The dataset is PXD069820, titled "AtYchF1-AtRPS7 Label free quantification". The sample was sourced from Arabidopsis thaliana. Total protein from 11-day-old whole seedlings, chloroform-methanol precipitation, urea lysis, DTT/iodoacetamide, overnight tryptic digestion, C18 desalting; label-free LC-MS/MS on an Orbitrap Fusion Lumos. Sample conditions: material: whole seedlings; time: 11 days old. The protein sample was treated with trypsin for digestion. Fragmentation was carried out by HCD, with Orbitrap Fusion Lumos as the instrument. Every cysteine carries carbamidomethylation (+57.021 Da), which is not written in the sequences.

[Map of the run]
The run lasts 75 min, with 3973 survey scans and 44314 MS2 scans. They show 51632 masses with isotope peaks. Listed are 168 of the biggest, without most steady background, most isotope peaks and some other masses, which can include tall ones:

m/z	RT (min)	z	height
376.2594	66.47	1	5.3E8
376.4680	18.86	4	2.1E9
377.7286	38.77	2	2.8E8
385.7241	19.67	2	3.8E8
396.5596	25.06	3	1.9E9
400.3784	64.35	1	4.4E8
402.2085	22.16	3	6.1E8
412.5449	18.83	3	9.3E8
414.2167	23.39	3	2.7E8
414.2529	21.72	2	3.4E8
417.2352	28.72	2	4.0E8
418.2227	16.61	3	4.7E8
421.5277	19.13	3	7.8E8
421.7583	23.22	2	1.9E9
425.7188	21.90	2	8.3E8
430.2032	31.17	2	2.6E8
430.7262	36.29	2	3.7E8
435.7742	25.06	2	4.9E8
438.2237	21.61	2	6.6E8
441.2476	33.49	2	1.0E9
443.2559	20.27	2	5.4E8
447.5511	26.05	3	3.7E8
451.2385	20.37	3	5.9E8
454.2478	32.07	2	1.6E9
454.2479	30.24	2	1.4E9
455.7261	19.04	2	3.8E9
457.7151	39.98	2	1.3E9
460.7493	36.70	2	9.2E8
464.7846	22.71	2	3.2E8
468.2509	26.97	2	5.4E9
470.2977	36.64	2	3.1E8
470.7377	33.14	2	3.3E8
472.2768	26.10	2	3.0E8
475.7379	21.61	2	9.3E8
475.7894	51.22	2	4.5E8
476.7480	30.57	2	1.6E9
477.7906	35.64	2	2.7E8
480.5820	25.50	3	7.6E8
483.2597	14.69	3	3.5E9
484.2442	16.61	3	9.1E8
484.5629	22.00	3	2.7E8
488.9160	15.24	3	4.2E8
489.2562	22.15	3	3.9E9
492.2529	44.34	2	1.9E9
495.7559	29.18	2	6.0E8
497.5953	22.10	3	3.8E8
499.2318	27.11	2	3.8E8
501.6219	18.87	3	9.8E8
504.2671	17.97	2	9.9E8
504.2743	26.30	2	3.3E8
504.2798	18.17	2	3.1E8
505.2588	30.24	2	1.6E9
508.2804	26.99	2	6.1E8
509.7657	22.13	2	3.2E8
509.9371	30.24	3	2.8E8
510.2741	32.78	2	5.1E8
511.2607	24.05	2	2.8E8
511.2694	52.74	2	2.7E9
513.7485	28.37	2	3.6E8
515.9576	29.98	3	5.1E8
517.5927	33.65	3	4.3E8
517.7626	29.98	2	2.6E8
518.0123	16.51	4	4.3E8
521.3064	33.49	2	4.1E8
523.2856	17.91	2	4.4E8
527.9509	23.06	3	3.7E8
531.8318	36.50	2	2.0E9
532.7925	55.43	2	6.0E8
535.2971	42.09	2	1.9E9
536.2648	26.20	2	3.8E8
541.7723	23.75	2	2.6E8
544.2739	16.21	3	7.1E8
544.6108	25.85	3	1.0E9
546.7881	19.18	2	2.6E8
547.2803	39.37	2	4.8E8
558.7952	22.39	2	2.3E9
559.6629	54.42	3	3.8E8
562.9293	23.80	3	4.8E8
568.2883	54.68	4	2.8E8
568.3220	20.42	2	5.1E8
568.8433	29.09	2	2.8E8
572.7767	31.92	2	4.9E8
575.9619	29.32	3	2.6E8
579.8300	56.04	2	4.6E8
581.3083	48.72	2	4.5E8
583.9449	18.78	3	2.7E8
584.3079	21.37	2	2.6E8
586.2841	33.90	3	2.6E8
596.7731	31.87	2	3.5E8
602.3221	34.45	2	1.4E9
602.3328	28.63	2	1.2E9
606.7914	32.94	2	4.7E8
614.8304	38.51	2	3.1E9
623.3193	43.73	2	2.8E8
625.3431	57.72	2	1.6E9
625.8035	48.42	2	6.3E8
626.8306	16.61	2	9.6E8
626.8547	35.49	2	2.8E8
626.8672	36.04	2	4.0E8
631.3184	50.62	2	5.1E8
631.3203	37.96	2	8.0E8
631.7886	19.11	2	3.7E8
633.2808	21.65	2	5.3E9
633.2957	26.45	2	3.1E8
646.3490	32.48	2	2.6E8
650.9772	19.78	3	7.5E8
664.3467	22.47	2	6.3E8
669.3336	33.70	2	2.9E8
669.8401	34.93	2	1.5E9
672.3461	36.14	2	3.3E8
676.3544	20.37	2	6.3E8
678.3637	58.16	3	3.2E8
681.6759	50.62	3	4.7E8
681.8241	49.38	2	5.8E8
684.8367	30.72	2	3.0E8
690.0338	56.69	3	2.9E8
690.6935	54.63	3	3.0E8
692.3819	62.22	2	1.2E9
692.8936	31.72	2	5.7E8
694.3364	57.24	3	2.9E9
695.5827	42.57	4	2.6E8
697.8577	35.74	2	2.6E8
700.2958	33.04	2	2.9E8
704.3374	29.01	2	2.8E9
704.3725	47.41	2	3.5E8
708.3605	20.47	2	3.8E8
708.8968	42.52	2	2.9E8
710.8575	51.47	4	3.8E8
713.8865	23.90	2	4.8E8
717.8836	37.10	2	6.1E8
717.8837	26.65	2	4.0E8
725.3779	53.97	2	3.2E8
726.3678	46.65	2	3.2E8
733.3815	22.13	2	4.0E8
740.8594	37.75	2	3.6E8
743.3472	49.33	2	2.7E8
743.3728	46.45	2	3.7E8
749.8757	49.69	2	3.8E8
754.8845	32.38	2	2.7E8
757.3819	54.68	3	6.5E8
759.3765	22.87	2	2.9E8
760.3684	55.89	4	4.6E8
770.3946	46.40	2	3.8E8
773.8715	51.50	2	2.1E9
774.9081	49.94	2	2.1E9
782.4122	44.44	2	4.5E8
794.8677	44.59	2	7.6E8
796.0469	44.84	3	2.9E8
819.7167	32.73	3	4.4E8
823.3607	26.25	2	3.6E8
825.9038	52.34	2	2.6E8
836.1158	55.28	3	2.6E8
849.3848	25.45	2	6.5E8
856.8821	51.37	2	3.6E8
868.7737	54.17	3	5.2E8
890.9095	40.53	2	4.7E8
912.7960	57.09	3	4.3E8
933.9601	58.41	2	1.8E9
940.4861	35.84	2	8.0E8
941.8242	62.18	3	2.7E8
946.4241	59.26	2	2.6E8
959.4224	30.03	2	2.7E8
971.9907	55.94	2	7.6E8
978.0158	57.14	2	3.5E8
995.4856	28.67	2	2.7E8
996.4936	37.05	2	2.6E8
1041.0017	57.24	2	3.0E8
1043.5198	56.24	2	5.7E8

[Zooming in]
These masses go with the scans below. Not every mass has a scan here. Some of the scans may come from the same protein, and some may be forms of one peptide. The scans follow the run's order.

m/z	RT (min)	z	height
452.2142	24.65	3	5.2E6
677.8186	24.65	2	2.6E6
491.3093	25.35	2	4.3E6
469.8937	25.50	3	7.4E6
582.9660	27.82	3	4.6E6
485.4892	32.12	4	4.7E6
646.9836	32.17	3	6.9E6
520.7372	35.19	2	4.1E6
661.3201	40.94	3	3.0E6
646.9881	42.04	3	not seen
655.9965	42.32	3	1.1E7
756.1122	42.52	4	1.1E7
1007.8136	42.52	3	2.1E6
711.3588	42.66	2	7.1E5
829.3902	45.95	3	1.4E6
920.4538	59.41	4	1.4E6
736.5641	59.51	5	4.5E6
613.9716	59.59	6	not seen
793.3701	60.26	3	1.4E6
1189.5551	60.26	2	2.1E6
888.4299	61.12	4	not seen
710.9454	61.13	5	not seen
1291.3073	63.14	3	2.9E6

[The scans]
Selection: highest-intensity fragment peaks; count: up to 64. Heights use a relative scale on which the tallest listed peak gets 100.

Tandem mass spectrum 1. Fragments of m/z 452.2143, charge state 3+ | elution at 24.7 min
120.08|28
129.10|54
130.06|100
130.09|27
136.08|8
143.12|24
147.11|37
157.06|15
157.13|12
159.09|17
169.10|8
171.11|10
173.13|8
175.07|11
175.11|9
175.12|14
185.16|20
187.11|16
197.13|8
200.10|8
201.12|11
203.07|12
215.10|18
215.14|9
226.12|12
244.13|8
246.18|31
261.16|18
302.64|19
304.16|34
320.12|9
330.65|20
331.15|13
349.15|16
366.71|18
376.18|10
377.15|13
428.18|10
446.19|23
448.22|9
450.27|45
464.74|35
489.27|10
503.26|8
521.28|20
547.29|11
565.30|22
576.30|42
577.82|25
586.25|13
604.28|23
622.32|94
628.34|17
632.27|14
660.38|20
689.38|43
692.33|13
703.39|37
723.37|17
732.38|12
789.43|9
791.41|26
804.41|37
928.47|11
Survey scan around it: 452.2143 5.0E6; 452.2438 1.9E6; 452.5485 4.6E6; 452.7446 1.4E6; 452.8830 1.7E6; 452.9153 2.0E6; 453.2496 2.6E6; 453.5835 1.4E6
Putative peptide: SDKDWTGDGFVK (confidence 0.99)
From: Dihydropyrimidine dehydrogenase (NADP(+)), chloroplastic (PYD1, Q9LVI9)
Identified fragments:
* 120.08 = F immonium
* 129.10 = y1-H2O+
* 130.09 = y1-NH3+
* 147.11 = y1+
* 159.09 = W immonium
* 175.07 = a2+
* 197.13 = y3++
* 203.07 = b2+
* 246.18 = y2+
* 320.12 = internal DGF
* 377.15 = internal GDGF
* 428.18 = b4-H2O+
* 446.19 = b4+
* 450.27 = y4+
* 547.29 = y5-H2O+
* 565.30 = y5+
* 604.28 = a5+
* 622.32 = y6+
* 632.27 = b5+
* 723.37 = y7+
Probable second peptide in the scan: VDISLDGGK, charge 2, m/z 452.24; its peaks: b2+ 215.10, y3+ 261.16, y4+ 376.18, y5+ 489.27, y6+ 576.30, y7+ 689.38, y8+ 804.41

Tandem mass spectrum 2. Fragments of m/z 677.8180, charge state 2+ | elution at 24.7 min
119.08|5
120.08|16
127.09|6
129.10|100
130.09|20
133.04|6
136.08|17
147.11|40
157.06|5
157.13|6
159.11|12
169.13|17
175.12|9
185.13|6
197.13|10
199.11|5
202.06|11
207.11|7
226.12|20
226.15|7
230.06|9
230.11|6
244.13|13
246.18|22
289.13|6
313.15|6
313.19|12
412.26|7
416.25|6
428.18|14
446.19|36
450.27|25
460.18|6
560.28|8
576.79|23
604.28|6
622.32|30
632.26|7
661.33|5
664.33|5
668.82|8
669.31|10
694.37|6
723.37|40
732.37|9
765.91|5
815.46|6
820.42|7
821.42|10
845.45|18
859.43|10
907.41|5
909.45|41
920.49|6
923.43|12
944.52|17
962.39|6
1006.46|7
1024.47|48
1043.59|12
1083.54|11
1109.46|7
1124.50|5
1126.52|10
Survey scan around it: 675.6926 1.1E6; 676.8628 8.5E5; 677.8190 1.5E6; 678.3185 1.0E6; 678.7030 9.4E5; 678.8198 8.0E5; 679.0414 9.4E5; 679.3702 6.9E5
The same neutral mass as scan 1, in a different charge state and at about the same time. Recurring here: scan 1's b4+, b5+, y1+, y2+, y4+, y6+ and y7+.
Putative peptide: SDKDWTGDGFVK (confidence 0.99)
From: Dihydropyrimidine dehydrogenase (NADP(+)), chloroplastic (PYD1, Q9LVI9)
Identified fragments:
* 120.08 = F immonium
* 129.10 = y1-H2O+
* 130.09 = y1-NH3+
* 147.11 = y1+
* 244.13 = internal DK
* 246.18 = y2+
* 313.15 = b3-H2O+
* 428.18 = b4-H2O+
* 446.19 = b4+
* 450.27 = y4+
* 460.18 = internal DWTG
* 576.79 = y10++
* 604.28 = a5+
* 622.32 = y6+
* 632.26 = b5+
* 669.31 = prec-NH3++
* 723.37 = y7+
* 909.45 = y8+
* 962.39 = b9+
* 1006.46 = y9-H2O+
* 1024.47 = y9+
* 1109.46 = b10+
Probable second peptide in the scan: ALQVVLAECKPK, charge 2, m/z 678.39; its peaks: b2+ 185.13, b3+ 313.19, b4+ 412.26, y6+ 732.37, y7+ 845.45, y8+ 944.52, y9+ 1043.59

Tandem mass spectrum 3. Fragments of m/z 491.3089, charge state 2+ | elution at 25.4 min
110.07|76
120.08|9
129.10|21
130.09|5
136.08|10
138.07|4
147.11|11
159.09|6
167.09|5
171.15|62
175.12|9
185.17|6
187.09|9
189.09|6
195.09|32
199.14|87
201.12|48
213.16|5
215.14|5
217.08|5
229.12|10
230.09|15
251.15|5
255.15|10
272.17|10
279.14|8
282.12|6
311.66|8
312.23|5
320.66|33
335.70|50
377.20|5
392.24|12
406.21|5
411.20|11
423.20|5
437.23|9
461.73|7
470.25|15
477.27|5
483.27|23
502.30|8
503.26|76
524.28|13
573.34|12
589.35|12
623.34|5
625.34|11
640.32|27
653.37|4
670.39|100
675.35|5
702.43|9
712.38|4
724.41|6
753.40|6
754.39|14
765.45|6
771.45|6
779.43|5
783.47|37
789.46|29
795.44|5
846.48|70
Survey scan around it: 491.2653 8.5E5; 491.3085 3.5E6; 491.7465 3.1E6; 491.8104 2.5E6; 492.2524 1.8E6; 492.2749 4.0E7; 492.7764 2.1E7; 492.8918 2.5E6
Putative peptide: VVLPANQLK (confidence 0.99)
From: GEM-like protein 1 (FIP1, Q9SE96)
Identified fragments:
* 129.10 = y1-H2O+
* 130.09 = y1-NH3+
* 147.11 = y1+
* 171.15 = a2+
* 199.14 = b2+
* 312.23 = b3+
* 335.70 = y6++
* 392.24 = y7++
* 411.20 = internal PANQ
* 502.30 = y4+
* 524.28 = internal PANQL
* 573.34 = y5+
* 653.37 = y6-NH3+
* 670.39 = y6+
* 783.47 = y7+
Probable second peptide in the scan: HGSLGFLPR, charge 2, m/z 492.28; its peaks: y1+ 175.12, b2+ 195.09, y2+ 272.17, b3+ 282.12, y5+ 589.35, y6+ 702.43, b7+ 712.38, y7+ 789.46, y8+ 846.48

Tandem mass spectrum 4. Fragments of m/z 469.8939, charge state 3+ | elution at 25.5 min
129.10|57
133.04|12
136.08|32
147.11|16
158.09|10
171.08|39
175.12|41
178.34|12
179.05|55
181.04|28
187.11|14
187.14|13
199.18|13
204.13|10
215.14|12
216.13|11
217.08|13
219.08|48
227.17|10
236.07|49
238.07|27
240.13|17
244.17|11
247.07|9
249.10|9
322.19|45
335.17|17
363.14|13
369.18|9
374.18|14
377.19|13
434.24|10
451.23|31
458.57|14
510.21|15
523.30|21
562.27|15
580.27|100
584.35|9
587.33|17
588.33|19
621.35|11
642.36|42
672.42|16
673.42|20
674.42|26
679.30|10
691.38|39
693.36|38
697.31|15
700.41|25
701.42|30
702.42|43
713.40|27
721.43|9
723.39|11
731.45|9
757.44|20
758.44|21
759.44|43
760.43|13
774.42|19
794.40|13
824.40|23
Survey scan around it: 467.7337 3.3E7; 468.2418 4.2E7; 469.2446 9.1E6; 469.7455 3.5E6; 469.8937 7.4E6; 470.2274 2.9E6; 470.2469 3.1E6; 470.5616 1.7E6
Putative peptide: QHNFSTIEEFR (confidence 0.99)
From: Dihydropyrimidine dehydrogenase (NADP(+)), chloroplastic (PYD1, Q9LVI9)
Identified fragments:
* 158.09 = y1-NH3+
* 175.12 = y1+
* 249.10 = b2-NH3+
* 322.19 = y2+
* 363.14 = b3-NH3+
* 451.23 = y3+
* 510.21 = b4-NH3+
* 562.27 = y4-H2O+
* 580.27 = y4+
* 693.36 = y5+
* 697.31 = b6-H2O+
* 794.40 = y6+

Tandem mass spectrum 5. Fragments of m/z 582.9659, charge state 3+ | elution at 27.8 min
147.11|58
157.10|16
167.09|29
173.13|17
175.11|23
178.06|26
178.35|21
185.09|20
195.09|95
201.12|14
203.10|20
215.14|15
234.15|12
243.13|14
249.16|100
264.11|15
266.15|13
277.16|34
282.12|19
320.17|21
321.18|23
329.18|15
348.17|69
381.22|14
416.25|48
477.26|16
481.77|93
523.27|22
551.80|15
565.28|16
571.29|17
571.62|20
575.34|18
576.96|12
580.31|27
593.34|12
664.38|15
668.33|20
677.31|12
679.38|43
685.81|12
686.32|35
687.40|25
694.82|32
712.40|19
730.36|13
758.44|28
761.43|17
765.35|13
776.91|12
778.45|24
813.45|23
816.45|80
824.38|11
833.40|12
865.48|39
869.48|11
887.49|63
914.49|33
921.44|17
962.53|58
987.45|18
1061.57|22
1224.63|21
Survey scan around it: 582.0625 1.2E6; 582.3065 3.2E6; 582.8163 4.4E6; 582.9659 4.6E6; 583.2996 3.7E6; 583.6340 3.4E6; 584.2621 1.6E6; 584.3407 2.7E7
Putative peptide: GHSLQYFTTHTDLVK (confidence 0.99)
From: Dihydropyrimidine dehydrogenase (NADP(+)), chloroplastic (PYD1, Q9LVI9)
Identified fragments:
* 147.11 = y1+
* 167.09 = a2+
* 195.09 = b2+
* 264.11 = b3-H2O+
* 282.12 = b3+
* 329.18 = internal SLQ
* 523.27 = b5+
* 575.34 = y5+
* 576.96 = prec-H2O+++
* 668.33 = y11-NH3++
* 685.81 = b12-H2O++
* 686.32 = b6+
* 694.82 = b12++
* 712.40 = y6+
* 776.91 = y13++
* 813.45 = y7+
* 833.40 = b7+
* 914.49 = y8+
* 1061.57 = y9+
* 1224.63 = y10+
Probable second peptide in the scan: TTPSVVAFNTK, charge 2, m/z 582.82; its peaks: b2+ 203.10, y5+ 580.31, y6+ 679.38, y7+ 778.45, y8+ 865.48, y9+ 962.53

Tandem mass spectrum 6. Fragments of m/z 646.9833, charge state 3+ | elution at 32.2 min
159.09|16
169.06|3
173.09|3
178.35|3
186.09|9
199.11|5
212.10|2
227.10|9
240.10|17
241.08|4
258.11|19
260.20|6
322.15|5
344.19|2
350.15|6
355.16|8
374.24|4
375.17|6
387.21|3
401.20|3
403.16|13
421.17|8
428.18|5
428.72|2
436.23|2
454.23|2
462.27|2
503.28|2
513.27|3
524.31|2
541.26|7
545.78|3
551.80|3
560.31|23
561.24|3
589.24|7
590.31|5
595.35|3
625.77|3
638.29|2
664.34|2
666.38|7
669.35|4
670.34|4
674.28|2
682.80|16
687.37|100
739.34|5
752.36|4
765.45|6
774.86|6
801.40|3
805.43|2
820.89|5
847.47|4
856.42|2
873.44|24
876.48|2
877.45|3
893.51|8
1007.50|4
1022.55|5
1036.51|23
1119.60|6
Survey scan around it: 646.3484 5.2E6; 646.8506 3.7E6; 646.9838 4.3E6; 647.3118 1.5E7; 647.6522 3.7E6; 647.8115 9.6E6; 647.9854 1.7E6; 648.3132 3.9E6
Putative peptide: GQIHVEHMCSNALAMIK (confidence 0.99)
From: Pectinesterase/pectinesterase inhibitor 3 (PME3, O49006)
Identified fragments:
* 169.06 = b2-NH3+
* 186.09 = b2+
* 260.20 = y2+
* 401.20 = b7++
* 436.23 = b4+
* 462.27 = y4+
* 664.34 = b6+
* 674.28 = b12-NH3++
* 682.80 = b12++
* 739.34 = b13++
* 752.36 = y13++
* 774.86 = b14++
* 801.40 = b7+
* 820.89 = y14++
* 847.47 = y8+
* 1007.50 = y9+
Probable second peptide in the scan: ATPEQVAAYTLK, charge 2, m/z 646.35; its peaks: b2+ 173.09, y4+ 524.31, y5+ 595.35, y6+ 666.38, y7+ 765.45, y8+ 893.51, y9+ 1022.55, y10+ 1119.60

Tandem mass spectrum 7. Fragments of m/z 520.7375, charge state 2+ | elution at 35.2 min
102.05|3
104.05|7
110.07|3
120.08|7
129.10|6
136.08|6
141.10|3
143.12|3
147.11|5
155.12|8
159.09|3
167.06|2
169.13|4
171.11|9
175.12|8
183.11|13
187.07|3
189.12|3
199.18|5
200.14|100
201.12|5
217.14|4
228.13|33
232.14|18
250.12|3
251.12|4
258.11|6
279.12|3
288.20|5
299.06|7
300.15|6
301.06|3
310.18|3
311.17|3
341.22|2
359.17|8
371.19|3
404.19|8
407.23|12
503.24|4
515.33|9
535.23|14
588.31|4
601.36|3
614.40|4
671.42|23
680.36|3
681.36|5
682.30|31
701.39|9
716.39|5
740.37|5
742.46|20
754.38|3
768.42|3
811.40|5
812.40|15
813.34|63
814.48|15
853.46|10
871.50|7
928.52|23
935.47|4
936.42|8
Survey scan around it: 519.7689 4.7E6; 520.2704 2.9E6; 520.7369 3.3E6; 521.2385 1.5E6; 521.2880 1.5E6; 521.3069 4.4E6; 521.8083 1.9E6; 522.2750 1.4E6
Putative peptide: NIMFMGDGR (confidence 0.99)
From: Pectinesterase/pectinesterase inhibitor 3 (PME3, O49006)
Identified fragments:
* 104.05 = M immonium
* 120.08 = F immonium
* 175.12 = y1+
* 200.14 = a2+
* 228.13 = b2+
* 232.14 = y2+
* 251.12 = internal MF-CO
* 279.12 = internal MF
* 359.17 = b3+
* 404.19 = y4+
* 535.23 = y5+
* 682.30 = y6+
* 813.34 = y7+

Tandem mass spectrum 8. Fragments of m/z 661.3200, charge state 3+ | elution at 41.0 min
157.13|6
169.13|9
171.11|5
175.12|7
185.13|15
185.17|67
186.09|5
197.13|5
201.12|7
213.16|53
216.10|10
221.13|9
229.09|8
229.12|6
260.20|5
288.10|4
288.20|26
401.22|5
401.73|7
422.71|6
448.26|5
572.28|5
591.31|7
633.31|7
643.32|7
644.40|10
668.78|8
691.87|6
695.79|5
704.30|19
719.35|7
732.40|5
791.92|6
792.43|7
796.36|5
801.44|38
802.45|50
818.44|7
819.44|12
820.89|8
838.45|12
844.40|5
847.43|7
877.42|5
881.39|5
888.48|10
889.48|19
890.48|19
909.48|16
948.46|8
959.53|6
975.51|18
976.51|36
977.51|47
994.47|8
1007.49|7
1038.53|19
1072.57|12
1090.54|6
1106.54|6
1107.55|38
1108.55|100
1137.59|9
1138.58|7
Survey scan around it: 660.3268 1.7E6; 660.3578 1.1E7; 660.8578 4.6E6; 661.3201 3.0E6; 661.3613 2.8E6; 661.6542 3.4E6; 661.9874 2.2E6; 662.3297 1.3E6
Putative peptide: (carb)-GQIHVEHMCSNALAMIK (confidence 0.30); or anything else (confidence 0.70)
From: Pectinesterase/pectinesterase inhibitor 3 (PME3, O49006), if the peptide is right
Identified fragments:
* 229.09 = b2+
* 260.20 = y2+
* 422.71 = b7++
* 668.78 = b11++
* 695.79 = b12-NH3++
* 704.30 = b12++
* 796.36 = b14++
* 820.89 = y14++
* 844.40 = b7+
* 1007.49 = y9+

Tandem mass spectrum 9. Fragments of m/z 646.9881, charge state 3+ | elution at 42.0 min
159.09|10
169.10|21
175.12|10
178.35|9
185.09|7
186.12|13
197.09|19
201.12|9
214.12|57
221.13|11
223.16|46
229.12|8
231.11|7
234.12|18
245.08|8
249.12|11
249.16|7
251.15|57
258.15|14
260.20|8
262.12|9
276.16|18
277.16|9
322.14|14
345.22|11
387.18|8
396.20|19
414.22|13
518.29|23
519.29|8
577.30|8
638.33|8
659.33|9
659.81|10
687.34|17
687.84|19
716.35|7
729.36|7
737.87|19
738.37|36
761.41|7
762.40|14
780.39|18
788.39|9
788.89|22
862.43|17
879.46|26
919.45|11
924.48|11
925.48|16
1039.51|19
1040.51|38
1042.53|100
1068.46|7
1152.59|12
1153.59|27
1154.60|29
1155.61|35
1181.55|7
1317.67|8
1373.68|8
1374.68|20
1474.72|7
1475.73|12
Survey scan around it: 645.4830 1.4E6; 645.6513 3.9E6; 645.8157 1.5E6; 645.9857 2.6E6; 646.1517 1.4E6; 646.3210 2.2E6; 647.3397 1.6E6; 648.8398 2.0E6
Putative peptide: DELHETVEDLHLYPTK (confidence 0.35); or anything else (confidence 0.65)
From: Pectinesterase/pectinesterase inhibitor 3 (PME3, O49006), if the peptide is right
Identified fragments:
* 245.08 = b2+
* 345.22 = y3+
* 659.81 = b11++
* 716.35 = b12++
* 1068.46 = b9+
* 1181.55 = b10+

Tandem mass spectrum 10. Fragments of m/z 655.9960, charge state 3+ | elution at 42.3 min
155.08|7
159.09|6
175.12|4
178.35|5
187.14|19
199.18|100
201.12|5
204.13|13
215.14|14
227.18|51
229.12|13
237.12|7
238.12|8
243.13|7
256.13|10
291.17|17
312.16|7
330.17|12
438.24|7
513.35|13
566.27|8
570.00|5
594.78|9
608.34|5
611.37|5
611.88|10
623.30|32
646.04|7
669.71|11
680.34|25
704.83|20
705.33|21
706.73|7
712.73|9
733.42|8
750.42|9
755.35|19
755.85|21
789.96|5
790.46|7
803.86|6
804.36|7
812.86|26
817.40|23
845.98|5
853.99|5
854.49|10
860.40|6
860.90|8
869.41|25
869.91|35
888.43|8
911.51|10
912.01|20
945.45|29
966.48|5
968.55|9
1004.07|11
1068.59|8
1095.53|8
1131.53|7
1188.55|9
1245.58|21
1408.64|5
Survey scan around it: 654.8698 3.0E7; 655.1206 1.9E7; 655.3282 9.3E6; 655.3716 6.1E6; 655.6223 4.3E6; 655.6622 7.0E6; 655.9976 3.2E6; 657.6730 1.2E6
Putative peptide: no peptide assigned
Part of the spectrum fits: IIIDTYGGWGAHGGGAFSGK, charge 3, m/z 655.33; its peaks: y2+ 204.13, b2+ 227.18, y3+ 291.17, y4+ 438.24, y8+ 680.34, y9+ 817.40, y10+ 888.43, y11+ 945.45, y12+ 1131.53, y13+ 1188.55, y14+ 1245.58, y15+ 1408.64

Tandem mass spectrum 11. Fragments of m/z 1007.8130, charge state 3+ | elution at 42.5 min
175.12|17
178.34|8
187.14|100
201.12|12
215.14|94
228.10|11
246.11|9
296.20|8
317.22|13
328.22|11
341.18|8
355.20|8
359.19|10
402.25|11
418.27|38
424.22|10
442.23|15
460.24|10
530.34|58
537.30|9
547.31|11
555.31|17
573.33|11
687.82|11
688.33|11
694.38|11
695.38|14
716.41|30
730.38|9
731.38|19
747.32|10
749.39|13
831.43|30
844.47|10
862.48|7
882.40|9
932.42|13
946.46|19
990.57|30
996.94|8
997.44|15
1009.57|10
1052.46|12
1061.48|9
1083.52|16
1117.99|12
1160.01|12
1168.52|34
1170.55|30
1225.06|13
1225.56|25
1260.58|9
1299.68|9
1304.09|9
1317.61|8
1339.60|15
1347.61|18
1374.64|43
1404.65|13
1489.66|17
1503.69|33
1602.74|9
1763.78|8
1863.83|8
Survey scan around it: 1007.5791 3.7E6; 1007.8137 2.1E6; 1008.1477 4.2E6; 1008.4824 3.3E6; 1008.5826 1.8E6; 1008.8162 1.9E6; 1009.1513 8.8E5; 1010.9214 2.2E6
Putative peptide: TLISSAITNQETCLDGFSHDDADKQVR (confidence 0.99)
From: Pectinesterase/pectinesterase inhibitor 3 (PME3, O49006)
Identified fragments:
* 175.12 = y1+
* 187.14 = a2+
* 201.12 = internal IS
* 215.14 = b2+
* 228.10 = internal SSA-H2O
* 246.11 = internal SSA
* 328.22 = b3+
* 359.19 = internal ISSA
* 402.25 = y3+
* 530.34 = y4+
* 555.31 = b6-H2O+
* 573.33 = b6+
* 687.82 = y12++
* 688.33 = y12++ isotope
* 716.41 = y6+
* 831.43 = y7+
* 932.42 = y16++
* 946.46 = y8+
* 996.94 = y17++
* 997.44 = y17++ isotope
* 1052.46 = y18-NH3++
* 1083.52 = y9+
* 1117.99 = y19++
* 1160.01 = y20-NH3++
* 1168.52 = y20++
* 1170.55 = y10+
* 1225.06 = y21++
* 1225.56 = y21++ isotope
* 1260.58 = y22++
* 1304.09 = y23++
* 1317.61 = y11+
* 1347.61 = y24++
* 1374.64 = y12+
* 1489.66 = y13+
* 1602.74 = y14+
* 1863.83 = y16+

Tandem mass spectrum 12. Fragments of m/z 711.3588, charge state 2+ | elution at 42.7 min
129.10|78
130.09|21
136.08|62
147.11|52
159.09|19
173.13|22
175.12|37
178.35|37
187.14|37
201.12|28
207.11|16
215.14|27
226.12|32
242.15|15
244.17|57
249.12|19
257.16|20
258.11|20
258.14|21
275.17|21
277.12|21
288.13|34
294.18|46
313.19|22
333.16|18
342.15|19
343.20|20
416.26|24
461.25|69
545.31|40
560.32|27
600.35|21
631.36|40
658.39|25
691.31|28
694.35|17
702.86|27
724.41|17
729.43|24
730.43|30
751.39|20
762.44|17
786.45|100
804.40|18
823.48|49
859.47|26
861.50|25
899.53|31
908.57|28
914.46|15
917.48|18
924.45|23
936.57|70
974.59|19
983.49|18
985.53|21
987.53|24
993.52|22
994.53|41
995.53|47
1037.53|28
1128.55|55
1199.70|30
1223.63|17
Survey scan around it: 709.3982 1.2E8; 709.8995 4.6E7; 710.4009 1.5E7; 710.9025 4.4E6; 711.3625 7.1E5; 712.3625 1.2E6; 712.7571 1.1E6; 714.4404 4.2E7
Putative peptide: ASFEQEVAVWQK (confidence 0.99)
From: hypothetical protein (AT9943_LOCUS14375, A0A7G2EX61)
Identified fragments:
* 129.10 = y1-H2O+
* 130.09 = y1-NH3+
* 147.11 = y1+
* 159.09 = W immonium
* 257.16 = y2-H2O+
* 258.14 = y2-NH3+
* 275.17 = y2+
* 288.13 = b3-H2O+
* 461.25 = y3+
* 560.32 = y4+
* 631.36 = y5+
* 730.43 = y6+
* 859.47 = y7+
* 987.53 = y8+
Probable second peptide in the scan: QASVLESYLEQR, charge 2, m/z 711.87; its peaks: y1+ 175.12, y4+ 545.31, y7+ 924.45, y8+ 1037.53, y10+ 1223.63

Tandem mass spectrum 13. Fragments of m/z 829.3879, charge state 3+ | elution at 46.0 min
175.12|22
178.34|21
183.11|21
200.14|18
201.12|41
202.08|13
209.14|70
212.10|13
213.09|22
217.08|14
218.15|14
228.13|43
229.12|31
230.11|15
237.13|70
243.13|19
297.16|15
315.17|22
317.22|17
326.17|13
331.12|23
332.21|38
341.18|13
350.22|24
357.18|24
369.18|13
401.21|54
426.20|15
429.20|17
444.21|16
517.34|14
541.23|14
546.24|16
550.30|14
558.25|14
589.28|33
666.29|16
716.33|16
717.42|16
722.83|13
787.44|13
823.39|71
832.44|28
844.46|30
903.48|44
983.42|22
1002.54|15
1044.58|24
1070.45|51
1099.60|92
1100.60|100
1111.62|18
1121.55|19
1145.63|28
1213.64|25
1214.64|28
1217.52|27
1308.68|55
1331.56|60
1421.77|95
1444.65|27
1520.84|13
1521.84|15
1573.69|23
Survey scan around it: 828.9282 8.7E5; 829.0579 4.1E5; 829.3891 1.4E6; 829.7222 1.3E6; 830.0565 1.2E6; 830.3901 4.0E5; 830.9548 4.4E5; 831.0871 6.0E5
Putative peptide: VEQTGVDALEINFSCPHGMPER (confidence 0.99)
From: Dihydropyrimidine dehydrogenase (NADP(+)), chloroplastic (PYD1, Q9LVI9)
Identified fragments:
* 175.12 = y1+
* 201.12 = a2+
* 229.12 = b2+
* 357.18 = b3+
* 401.21 = y3+
* 429.20 = internal DALE
* 589.28 = y5+
* 666.29 = y11++
* 722.83 = y12++
* 823.39 = y7+
* 983.42 = y8+
* 1070.45 = y9+
* 1217.52 = y10+
* 1331.56 = y11+
* 1444.65 = y12+
* 1573.69 = y13+
Probable second peptide in the scan: LNSENPVADAESIVAK, charge 2, m/z 828.93; its peaks: y2+ 218.15, b2+ 228.13, b3+ 315.17, y3+ 317.22, b4+ 444.21, y5+ 517.34, b5+ 558.25, y7+ 717.42, y8+ 832.44, y9+ 903.48, y10+ 1002.54, y11+ 1099.60, y12+ 1213.64

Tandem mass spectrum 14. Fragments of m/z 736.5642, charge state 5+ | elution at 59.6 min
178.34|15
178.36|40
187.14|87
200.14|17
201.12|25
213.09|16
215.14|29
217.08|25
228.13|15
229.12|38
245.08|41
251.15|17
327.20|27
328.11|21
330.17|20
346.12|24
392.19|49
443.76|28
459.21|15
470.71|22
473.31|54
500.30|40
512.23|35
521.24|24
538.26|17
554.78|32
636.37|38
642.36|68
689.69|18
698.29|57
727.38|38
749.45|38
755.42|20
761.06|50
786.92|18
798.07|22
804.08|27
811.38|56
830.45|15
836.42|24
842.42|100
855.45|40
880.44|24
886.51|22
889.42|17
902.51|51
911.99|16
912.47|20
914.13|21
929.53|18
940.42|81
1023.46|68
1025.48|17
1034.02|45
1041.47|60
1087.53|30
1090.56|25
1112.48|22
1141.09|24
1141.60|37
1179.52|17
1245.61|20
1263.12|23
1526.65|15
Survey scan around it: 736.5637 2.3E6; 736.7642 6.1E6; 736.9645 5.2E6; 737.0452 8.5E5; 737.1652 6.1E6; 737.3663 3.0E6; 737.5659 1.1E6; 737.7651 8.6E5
Putative peptide: TALHDCLETIDETLDELHETVEDLHLYPTKK (confidence 0.99)
From: Pectinesterase/pectinesterase inhibitor 3 (PME3, O49006)
Identified fragments:
* 187.14 = internal TI-CO
* 201.12 = internal TV
* 215.14 = internal TI
* 217.08 = internal DE-CO
* 229.12 = internal ID
* 245.08 = internal DE
* 251.15 = internal LH
* 327.20 = internal PTK
* 328.11 = internal DET-H2O
* 330.17 = internal TID
* 346.12 = internal DET
* 443.76 = y7++
* 459.21 = internal ETID
* 470.71 = b8++
* 473.31 = y4+
* 500.30 = y8++
* 512.23 = b9-H2O++
* 521.24 = b9++
* 538.26 = b5+
* 636.37 = y5+
* 689.69 = y17+++
* 698.29 = b6+
* 727.38 = y18+++
* 749.45 = y6+
* 761.06 = y19+++
* 786.92 = y13++
* 804.08 = y20+++
* 811.38 = b7+
* 842.42 = y21+++
* 855.45 = y14++
* 886.51 = y7+
* 911.99 = y15++
* 940.42 = b8+
* 1023.46 = b9-H2O+
* 1034.02 = y17++
* 1041.47 = b9+
* 1090.56 = y18++
* 1141.09 = y19++
* 1141.60 = y19++ isotope
* 1263.12 = y21++

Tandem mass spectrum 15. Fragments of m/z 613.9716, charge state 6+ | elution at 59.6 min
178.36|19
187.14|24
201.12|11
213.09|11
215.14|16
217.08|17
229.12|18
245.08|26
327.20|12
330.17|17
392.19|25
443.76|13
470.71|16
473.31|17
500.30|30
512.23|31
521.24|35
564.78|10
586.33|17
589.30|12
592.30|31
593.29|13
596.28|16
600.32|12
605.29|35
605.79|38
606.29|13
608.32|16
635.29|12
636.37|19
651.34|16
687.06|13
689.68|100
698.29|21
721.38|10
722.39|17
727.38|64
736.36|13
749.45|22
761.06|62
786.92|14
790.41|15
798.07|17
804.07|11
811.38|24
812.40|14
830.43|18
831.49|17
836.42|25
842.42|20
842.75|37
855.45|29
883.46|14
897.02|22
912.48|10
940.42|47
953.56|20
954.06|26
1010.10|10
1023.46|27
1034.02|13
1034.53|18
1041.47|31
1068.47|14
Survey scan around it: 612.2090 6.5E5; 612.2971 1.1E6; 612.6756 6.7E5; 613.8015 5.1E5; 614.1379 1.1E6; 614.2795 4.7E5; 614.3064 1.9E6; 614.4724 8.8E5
The same neutral mass as scan 14, in a different charge state and at about the same time. The peaks in common include that scan's y13++, y14++, y17++, y17+++, y18+++, y19+++, y20+++ and y21+++.
Putative peptide: TALHDCLETIDETLDELHETVEDLHLYPTKK (confidence 0.99)
From: Pectinesterase/pectinesterase inhibitor 3 (PME3, O49006)
Identified fragments:
* 187.14 = internal TI-CO
* 201.12 = internal TV
* 215.14 = internal TI
* 217.08 = internal DE-CO
* 229.12 = internal ID
* 245.08 = internal DE
* 327.20 = internal PTK
* 330.17 = internal TID
* 443.76 = y7++
* 470.71 = b8++
* 473.31 = y4+
* 500.30 = y8++
* 512.23 = b9-H2O++
* 521.24 = b9++
* 608.32 = y15+++
* 635.29 = b11++
* 636.37 = y5+
* 651.34 = y16+++
* 689.68 = y17+++
* 698.29 = b6+
* 722.39 = y12++
* 727.38 = y18+++
* 749.45 = y6+
* 761.06 = y19+++
* 786.92 = y13++
* 804.07 = y20+++
* 811.38 = b7+
* 842.42 = y21+++
* 842.75 = y21+++ isotope
* 855.45 = y14++
* 940.42 = b8+
* 1023.46 = b9-H2O+
* 1034.02 = y17++
* 1034.53 = y17++ isotope
* 1041.47 = b9+

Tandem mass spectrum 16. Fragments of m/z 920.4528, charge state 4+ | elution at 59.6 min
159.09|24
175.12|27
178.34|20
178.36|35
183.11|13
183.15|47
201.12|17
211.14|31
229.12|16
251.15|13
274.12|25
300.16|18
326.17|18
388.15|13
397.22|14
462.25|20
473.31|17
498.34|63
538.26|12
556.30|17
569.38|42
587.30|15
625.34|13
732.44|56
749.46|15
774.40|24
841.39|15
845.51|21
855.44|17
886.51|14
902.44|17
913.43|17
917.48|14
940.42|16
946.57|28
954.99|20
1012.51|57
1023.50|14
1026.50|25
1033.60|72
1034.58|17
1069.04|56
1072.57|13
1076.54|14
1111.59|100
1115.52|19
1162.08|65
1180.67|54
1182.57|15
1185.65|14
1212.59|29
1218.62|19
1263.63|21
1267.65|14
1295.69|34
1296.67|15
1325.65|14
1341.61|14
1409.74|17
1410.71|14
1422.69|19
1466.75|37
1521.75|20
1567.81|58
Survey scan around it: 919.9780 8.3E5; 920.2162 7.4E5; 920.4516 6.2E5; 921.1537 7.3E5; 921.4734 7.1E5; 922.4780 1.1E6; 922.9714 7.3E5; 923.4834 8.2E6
The same neutral mass as scan 14, in a different charge state and at about the same time. The peaks in common include scan 14's b5+, b8+, y4+, y6+, y7+ and y14++.
Putative peptide: TALHDCLETIDETLDELHETVEDLHLYPTKK (confidence 0.60); or anything else (confidence 0.40)
From: Pectinesterase/pectinesterase inhibitor 3 (PME3, O49006), if the peptide is right
Identified fragments:
* 473.31 = y4+
* 538.26 = b5+
* 749.46 = y6+
* 855.44 = y14++
* 886.51 = y7+
* 940.42 = b8+

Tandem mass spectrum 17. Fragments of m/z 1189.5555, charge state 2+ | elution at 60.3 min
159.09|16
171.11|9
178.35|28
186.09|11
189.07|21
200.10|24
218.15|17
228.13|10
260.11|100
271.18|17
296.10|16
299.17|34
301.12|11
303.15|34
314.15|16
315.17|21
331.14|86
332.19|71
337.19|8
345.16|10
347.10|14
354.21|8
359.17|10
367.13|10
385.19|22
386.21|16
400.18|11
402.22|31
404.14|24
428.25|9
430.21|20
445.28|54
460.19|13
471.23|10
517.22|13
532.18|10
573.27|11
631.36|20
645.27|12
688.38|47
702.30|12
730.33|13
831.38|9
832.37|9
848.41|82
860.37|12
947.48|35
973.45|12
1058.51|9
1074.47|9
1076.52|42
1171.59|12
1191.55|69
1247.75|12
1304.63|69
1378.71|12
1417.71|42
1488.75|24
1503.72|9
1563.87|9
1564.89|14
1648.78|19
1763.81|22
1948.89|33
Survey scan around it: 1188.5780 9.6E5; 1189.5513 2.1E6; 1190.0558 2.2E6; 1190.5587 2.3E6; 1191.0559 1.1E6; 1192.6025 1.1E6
Putative peptide: MGAAVGQDCALLDEVCGWINAK (confidence 0.99)
From: Dihydropyrimidine dehydrogenase (NADP(+)), chloroplastic (PYD1, Q9LVI9)
Identified fragments:
* 159.09 = W immonium
* 171.11 = internal AV
* 186.09 = internal GQ
* 189.07 = b2+
* 200.10 = internal GAA
* 218.15 = y2+
* 228.13 = internal IN
* 260.11 = b3+
* 299.17 = internal INA
* 301.12 = internal GQD
* 303.15 = a4+
* 315.17 = y3-NH3+
* 331.14 = b4+
* 332.19 = y3+
* 345.16 = internal CAL
* 347.10 = internal DCA
* 400.18 = internal VGQD
* 402.22 = a5+
* 404.14 = internal CGW
* 428.25 = y4-NH3+
* 430.21 = b5+
* 445.28 = y4+
* 460.19 = internal DCAL
* 517.22 = internal CGWI
* 631.36 = y5+
* 688.38 = y6+
* 831.38 = y7-NH3+
* 848.41 = y7+
* 947.48 = y8+
* 1058.51 = y9-H2O+
* 1074.47 = b11+
* 1076.52 = y9+
* 1191.55 = y10+
* 1304.63 = y11+
* 1417.71 = y12+
* 1488.75 = y13+
* 1648.78 = y14+
* 1763.81 = y15+
* 1948.89 = y17+

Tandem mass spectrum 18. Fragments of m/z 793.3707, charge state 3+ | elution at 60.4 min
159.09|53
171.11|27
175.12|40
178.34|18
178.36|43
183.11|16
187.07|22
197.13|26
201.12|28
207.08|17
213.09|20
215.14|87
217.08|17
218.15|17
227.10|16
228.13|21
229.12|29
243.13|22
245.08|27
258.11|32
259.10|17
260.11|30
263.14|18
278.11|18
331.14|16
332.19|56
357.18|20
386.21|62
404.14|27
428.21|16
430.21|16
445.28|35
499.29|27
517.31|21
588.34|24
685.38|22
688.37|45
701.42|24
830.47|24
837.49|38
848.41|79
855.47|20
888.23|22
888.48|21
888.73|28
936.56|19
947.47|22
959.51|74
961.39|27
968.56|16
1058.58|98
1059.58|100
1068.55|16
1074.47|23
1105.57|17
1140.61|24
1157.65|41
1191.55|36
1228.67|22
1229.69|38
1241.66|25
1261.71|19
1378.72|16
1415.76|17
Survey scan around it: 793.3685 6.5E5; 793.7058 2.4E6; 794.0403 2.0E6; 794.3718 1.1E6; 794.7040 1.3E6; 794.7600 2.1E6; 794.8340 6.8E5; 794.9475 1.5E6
Same neutral mass as scan 17, at another charge and at about the same time. Recurring here: scan 17's b11+, y2+, y3+, y4+, y6+, y7+, y8+ and y10+.
Putative peptide: MGAAVGQDCALLDEVCGWINAK (confidence 0.99)
From: Dihydropyrimidine dehydrogenase (NADP(+)), chloroplastic (PYD1, Q9LVI9)
Identified fragments:
* 159.09 = W immonium
* 201.12 = y2-NH3+
* 218.15 = y2+
* 228.13 = internal AVG
* 260.11 = b3+
* 331.14 = b4+
* 332.19 = y3+
* 404.14 = internal CGW
* 430.21 = b5+
* 445.28 = y4+
* 688.37 = y6+
* 848.41 = y7+
* 947.47 = y8+
* 961.39 = b10+
* 1074.47 = b11+
* 1191.55 = y10+

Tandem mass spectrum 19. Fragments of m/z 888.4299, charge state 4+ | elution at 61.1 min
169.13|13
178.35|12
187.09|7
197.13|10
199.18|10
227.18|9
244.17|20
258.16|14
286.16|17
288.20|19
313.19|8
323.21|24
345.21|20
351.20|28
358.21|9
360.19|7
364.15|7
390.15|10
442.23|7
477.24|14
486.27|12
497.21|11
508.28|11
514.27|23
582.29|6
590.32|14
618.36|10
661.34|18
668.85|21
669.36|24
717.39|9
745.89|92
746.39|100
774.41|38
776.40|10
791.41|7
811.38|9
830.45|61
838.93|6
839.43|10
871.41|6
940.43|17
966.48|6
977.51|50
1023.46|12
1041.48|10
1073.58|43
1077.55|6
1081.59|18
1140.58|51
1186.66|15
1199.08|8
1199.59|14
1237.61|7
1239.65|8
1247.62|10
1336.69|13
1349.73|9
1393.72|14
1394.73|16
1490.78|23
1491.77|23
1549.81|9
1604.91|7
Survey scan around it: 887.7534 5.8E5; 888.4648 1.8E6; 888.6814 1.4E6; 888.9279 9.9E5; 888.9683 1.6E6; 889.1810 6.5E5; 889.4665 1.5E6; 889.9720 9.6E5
Against scan 14, this peptide measures about 128.09 Da lighter. The peaks in common include scan 14's b7+, b8+ and b9+. Moved by the same mass, divided by the ion's charge: scan 14's y4+ to 345.21 (y3+ here), y5+ to 508.28 (y4+ here), y14++ to 791.41 (y13++ here), y21++ to 1199.08 (y20++ here).
Putative peptide: TALHDCLETIDETLDELHETVEDLHLYPTK (confidence 0.60); or anything else (confidence 0.40)
From: Pectinesterase/pectinesterase inhibitor 3 (PME3, O49006), if the peptide is right
Identified fragments:
* 345.21 = y3+
* 508.28 = y4+
* 791.41 = y13++
* 811.38 = b7+
* 839.43 = y14-NH3++
* 940.43 = b8+
* 1023.46 = b9-H2O+
* 1041.48 = b9+
* 1199.08 = y20++
* 1199.59 = y20++ isotope

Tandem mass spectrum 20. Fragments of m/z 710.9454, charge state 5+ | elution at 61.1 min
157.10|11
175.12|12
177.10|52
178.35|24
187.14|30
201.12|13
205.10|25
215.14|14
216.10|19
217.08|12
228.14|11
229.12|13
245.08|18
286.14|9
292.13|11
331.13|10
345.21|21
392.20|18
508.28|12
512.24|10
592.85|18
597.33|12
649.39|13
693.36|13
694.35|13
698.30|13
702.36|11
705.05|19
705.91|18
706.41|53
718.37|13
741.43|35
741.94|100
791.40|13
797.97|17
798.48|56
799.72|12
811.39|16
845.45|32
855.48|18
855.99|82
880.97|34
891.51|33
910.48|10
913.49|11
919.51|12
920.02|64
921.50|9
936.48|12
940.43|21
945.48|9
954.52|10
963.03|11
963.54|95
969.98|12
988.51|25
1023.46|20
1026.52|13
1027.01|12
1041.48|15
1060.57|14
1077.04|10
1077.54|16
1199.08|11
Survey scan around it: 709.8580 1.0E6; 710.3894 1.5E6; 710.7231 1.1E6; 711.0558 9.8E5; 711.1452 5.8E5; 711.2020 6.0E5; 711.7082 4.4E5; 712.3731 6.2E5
Relative to scan 14, this peptide measures about 128.09 Da lighter. The peaks in common include scan 14's b6+, b7+, b8+ and b9+. Shifted by that mass, divided by the ion's charge: that scan's y4+ to 345.21 (y3+ here), y5+ to 508.28 (y4+ here), y14++ to 791.40 (y13++ here), y17++ to 969.98 (y16++ here), y18++ to 1026.52 (y17++ here).
Putative peptide: TALHDCLETIDETLDELHETVEDLHLYPTK (confidence 0.90)
From: Pectinesterase/pectinesterase inhibitor 3 (PME3, O49006)
Identified fragments:
* 345.21 = y3+
* 508.28 = y4+
* 512.24 = b9-H2O++
* 698.30 = b6+
* 718.37 = y18+++
* 791.40 = y13++
* 799.72 = y20+++
* 811.39 = b7+
* 940.43 = b8+
* 969.98 = y16++
* 1023.46 = b9-H2O+
* 1026.52 = y17++
* 1041.48 = b9+
* 1077.04 = y18++
* 1077.54 = y18++ isotope
* 1199.08 = y20++

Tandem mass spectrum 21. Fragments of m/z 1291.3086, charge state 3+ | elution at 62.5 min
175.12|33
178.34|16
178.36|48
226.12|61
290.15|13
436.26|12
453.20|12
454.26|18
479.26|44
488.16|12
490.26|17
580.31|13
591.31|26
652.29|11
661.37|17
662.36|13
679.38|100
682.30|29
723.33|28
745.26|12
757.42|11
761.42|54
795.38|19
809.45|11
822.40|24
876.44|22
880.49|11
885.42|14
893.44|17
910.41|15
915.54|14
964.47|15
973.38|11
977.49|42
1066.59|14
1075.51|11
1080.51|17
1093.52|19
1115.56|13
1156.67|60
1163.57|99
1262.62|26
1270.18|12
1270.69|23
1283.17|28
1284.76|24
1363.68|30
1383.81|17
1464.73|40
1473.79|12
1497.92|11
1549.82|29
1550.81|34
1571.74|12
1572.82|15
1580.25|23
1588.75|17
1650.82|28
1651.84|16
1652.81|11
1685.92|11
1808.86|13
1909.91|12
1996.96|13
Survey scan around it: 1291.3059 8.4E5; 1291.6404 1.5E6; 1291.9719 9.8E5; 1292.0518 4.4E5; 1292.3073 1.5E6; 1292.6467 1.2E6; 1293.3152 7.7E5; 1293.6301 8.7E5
Putative peptide: no peptide assigned

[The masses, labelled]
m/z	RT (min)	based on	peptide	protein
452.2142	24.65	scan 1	SDKDWTGDGFVK	PYD1
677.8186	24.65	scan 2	SDKDWTGDGFVK	PYD1
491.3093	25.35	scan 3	VVLPANQLK	FIP1
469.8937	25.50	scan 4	QHNFSTIEEFR	PYD1
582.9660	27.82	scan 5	GHSLQYFTTHTDLVK	PYD1
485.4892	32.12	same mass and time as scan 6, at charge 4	GQIHVEHMCSNALAMIK	PME3
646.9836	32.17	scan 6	GQIHVEHMCSNALAMIK	PME3
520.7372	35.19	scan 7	NIMFMGDGR	PME3
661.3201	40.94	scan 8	(carb)-GQIHVEHMCSNALAMIK (only a guess)	PME3, if the peptide is right
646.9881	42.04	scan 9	DELHETVEDLHLYPTK (only a guess)	PME3, if the peptide is right
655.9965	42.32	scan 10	unlabelled	-
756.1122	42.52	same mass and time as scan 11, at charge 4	TLISSAITNQETCLDGFSHDDADKQVR	PME3
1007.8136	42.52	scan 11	TLISSAITNQETCLDGFSHDDADKQVR	PME3
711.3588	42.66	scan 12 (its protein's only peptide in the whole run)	ASFEQEVAVWQK	hypothetical protein (A0A7G2EX61) (rests on one peptide)
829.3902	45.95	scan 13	VEQTGVDALEINFSCPHGMPER	PYD1
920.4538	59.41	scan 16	TALHDCLETIDETLDELHETVEDLHLYPTKK (uncertain)	PME3, if the peptide is right
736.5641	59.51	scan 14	TALHDCLETIDETLDELHETVEDLHLYPTKK	PME3
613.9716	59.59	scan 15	TALHDCLETIDETLDELHETVEDLHLYPTKK	PME3
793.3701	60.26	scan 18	MGAAVGQDCALLDEVCGWINAK	PYD1
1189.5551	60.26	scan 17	MGAAVGQDCALLDEVCGWINAK	PYD1
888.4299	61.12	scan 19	TALHDCLETIDETLDELHETVEDLHLYPTK (uncertain)	PME3, if the peptide is right
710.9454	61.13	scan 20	TALHDCLETIDETLDELHETVEDLHLYPTK	PME3
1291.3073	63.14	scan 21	unlabelled	-

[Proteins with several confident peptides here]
- Scans 1, 2, 4, 5, 13, 17 and 18: 5 peptides of Dihydropyrimidine dehydrogenase (NADP(+)), chloroplastic (PYD1, Q9LVI9). These scans cover residues 177-198, 200-221, 364-389 and 407-418 of its 426 residues.
- Scans 6, 7, 11, 14, 15 and 20: 5 peptides of Pectinesterase/pectinesterase inhibitor 3 (PME3, O49006). These scans cover residues 125-155, 166-192, 198-214 and 331-339 of its 592 residues. Scans 8, 9, 16 and 19 may belong here too.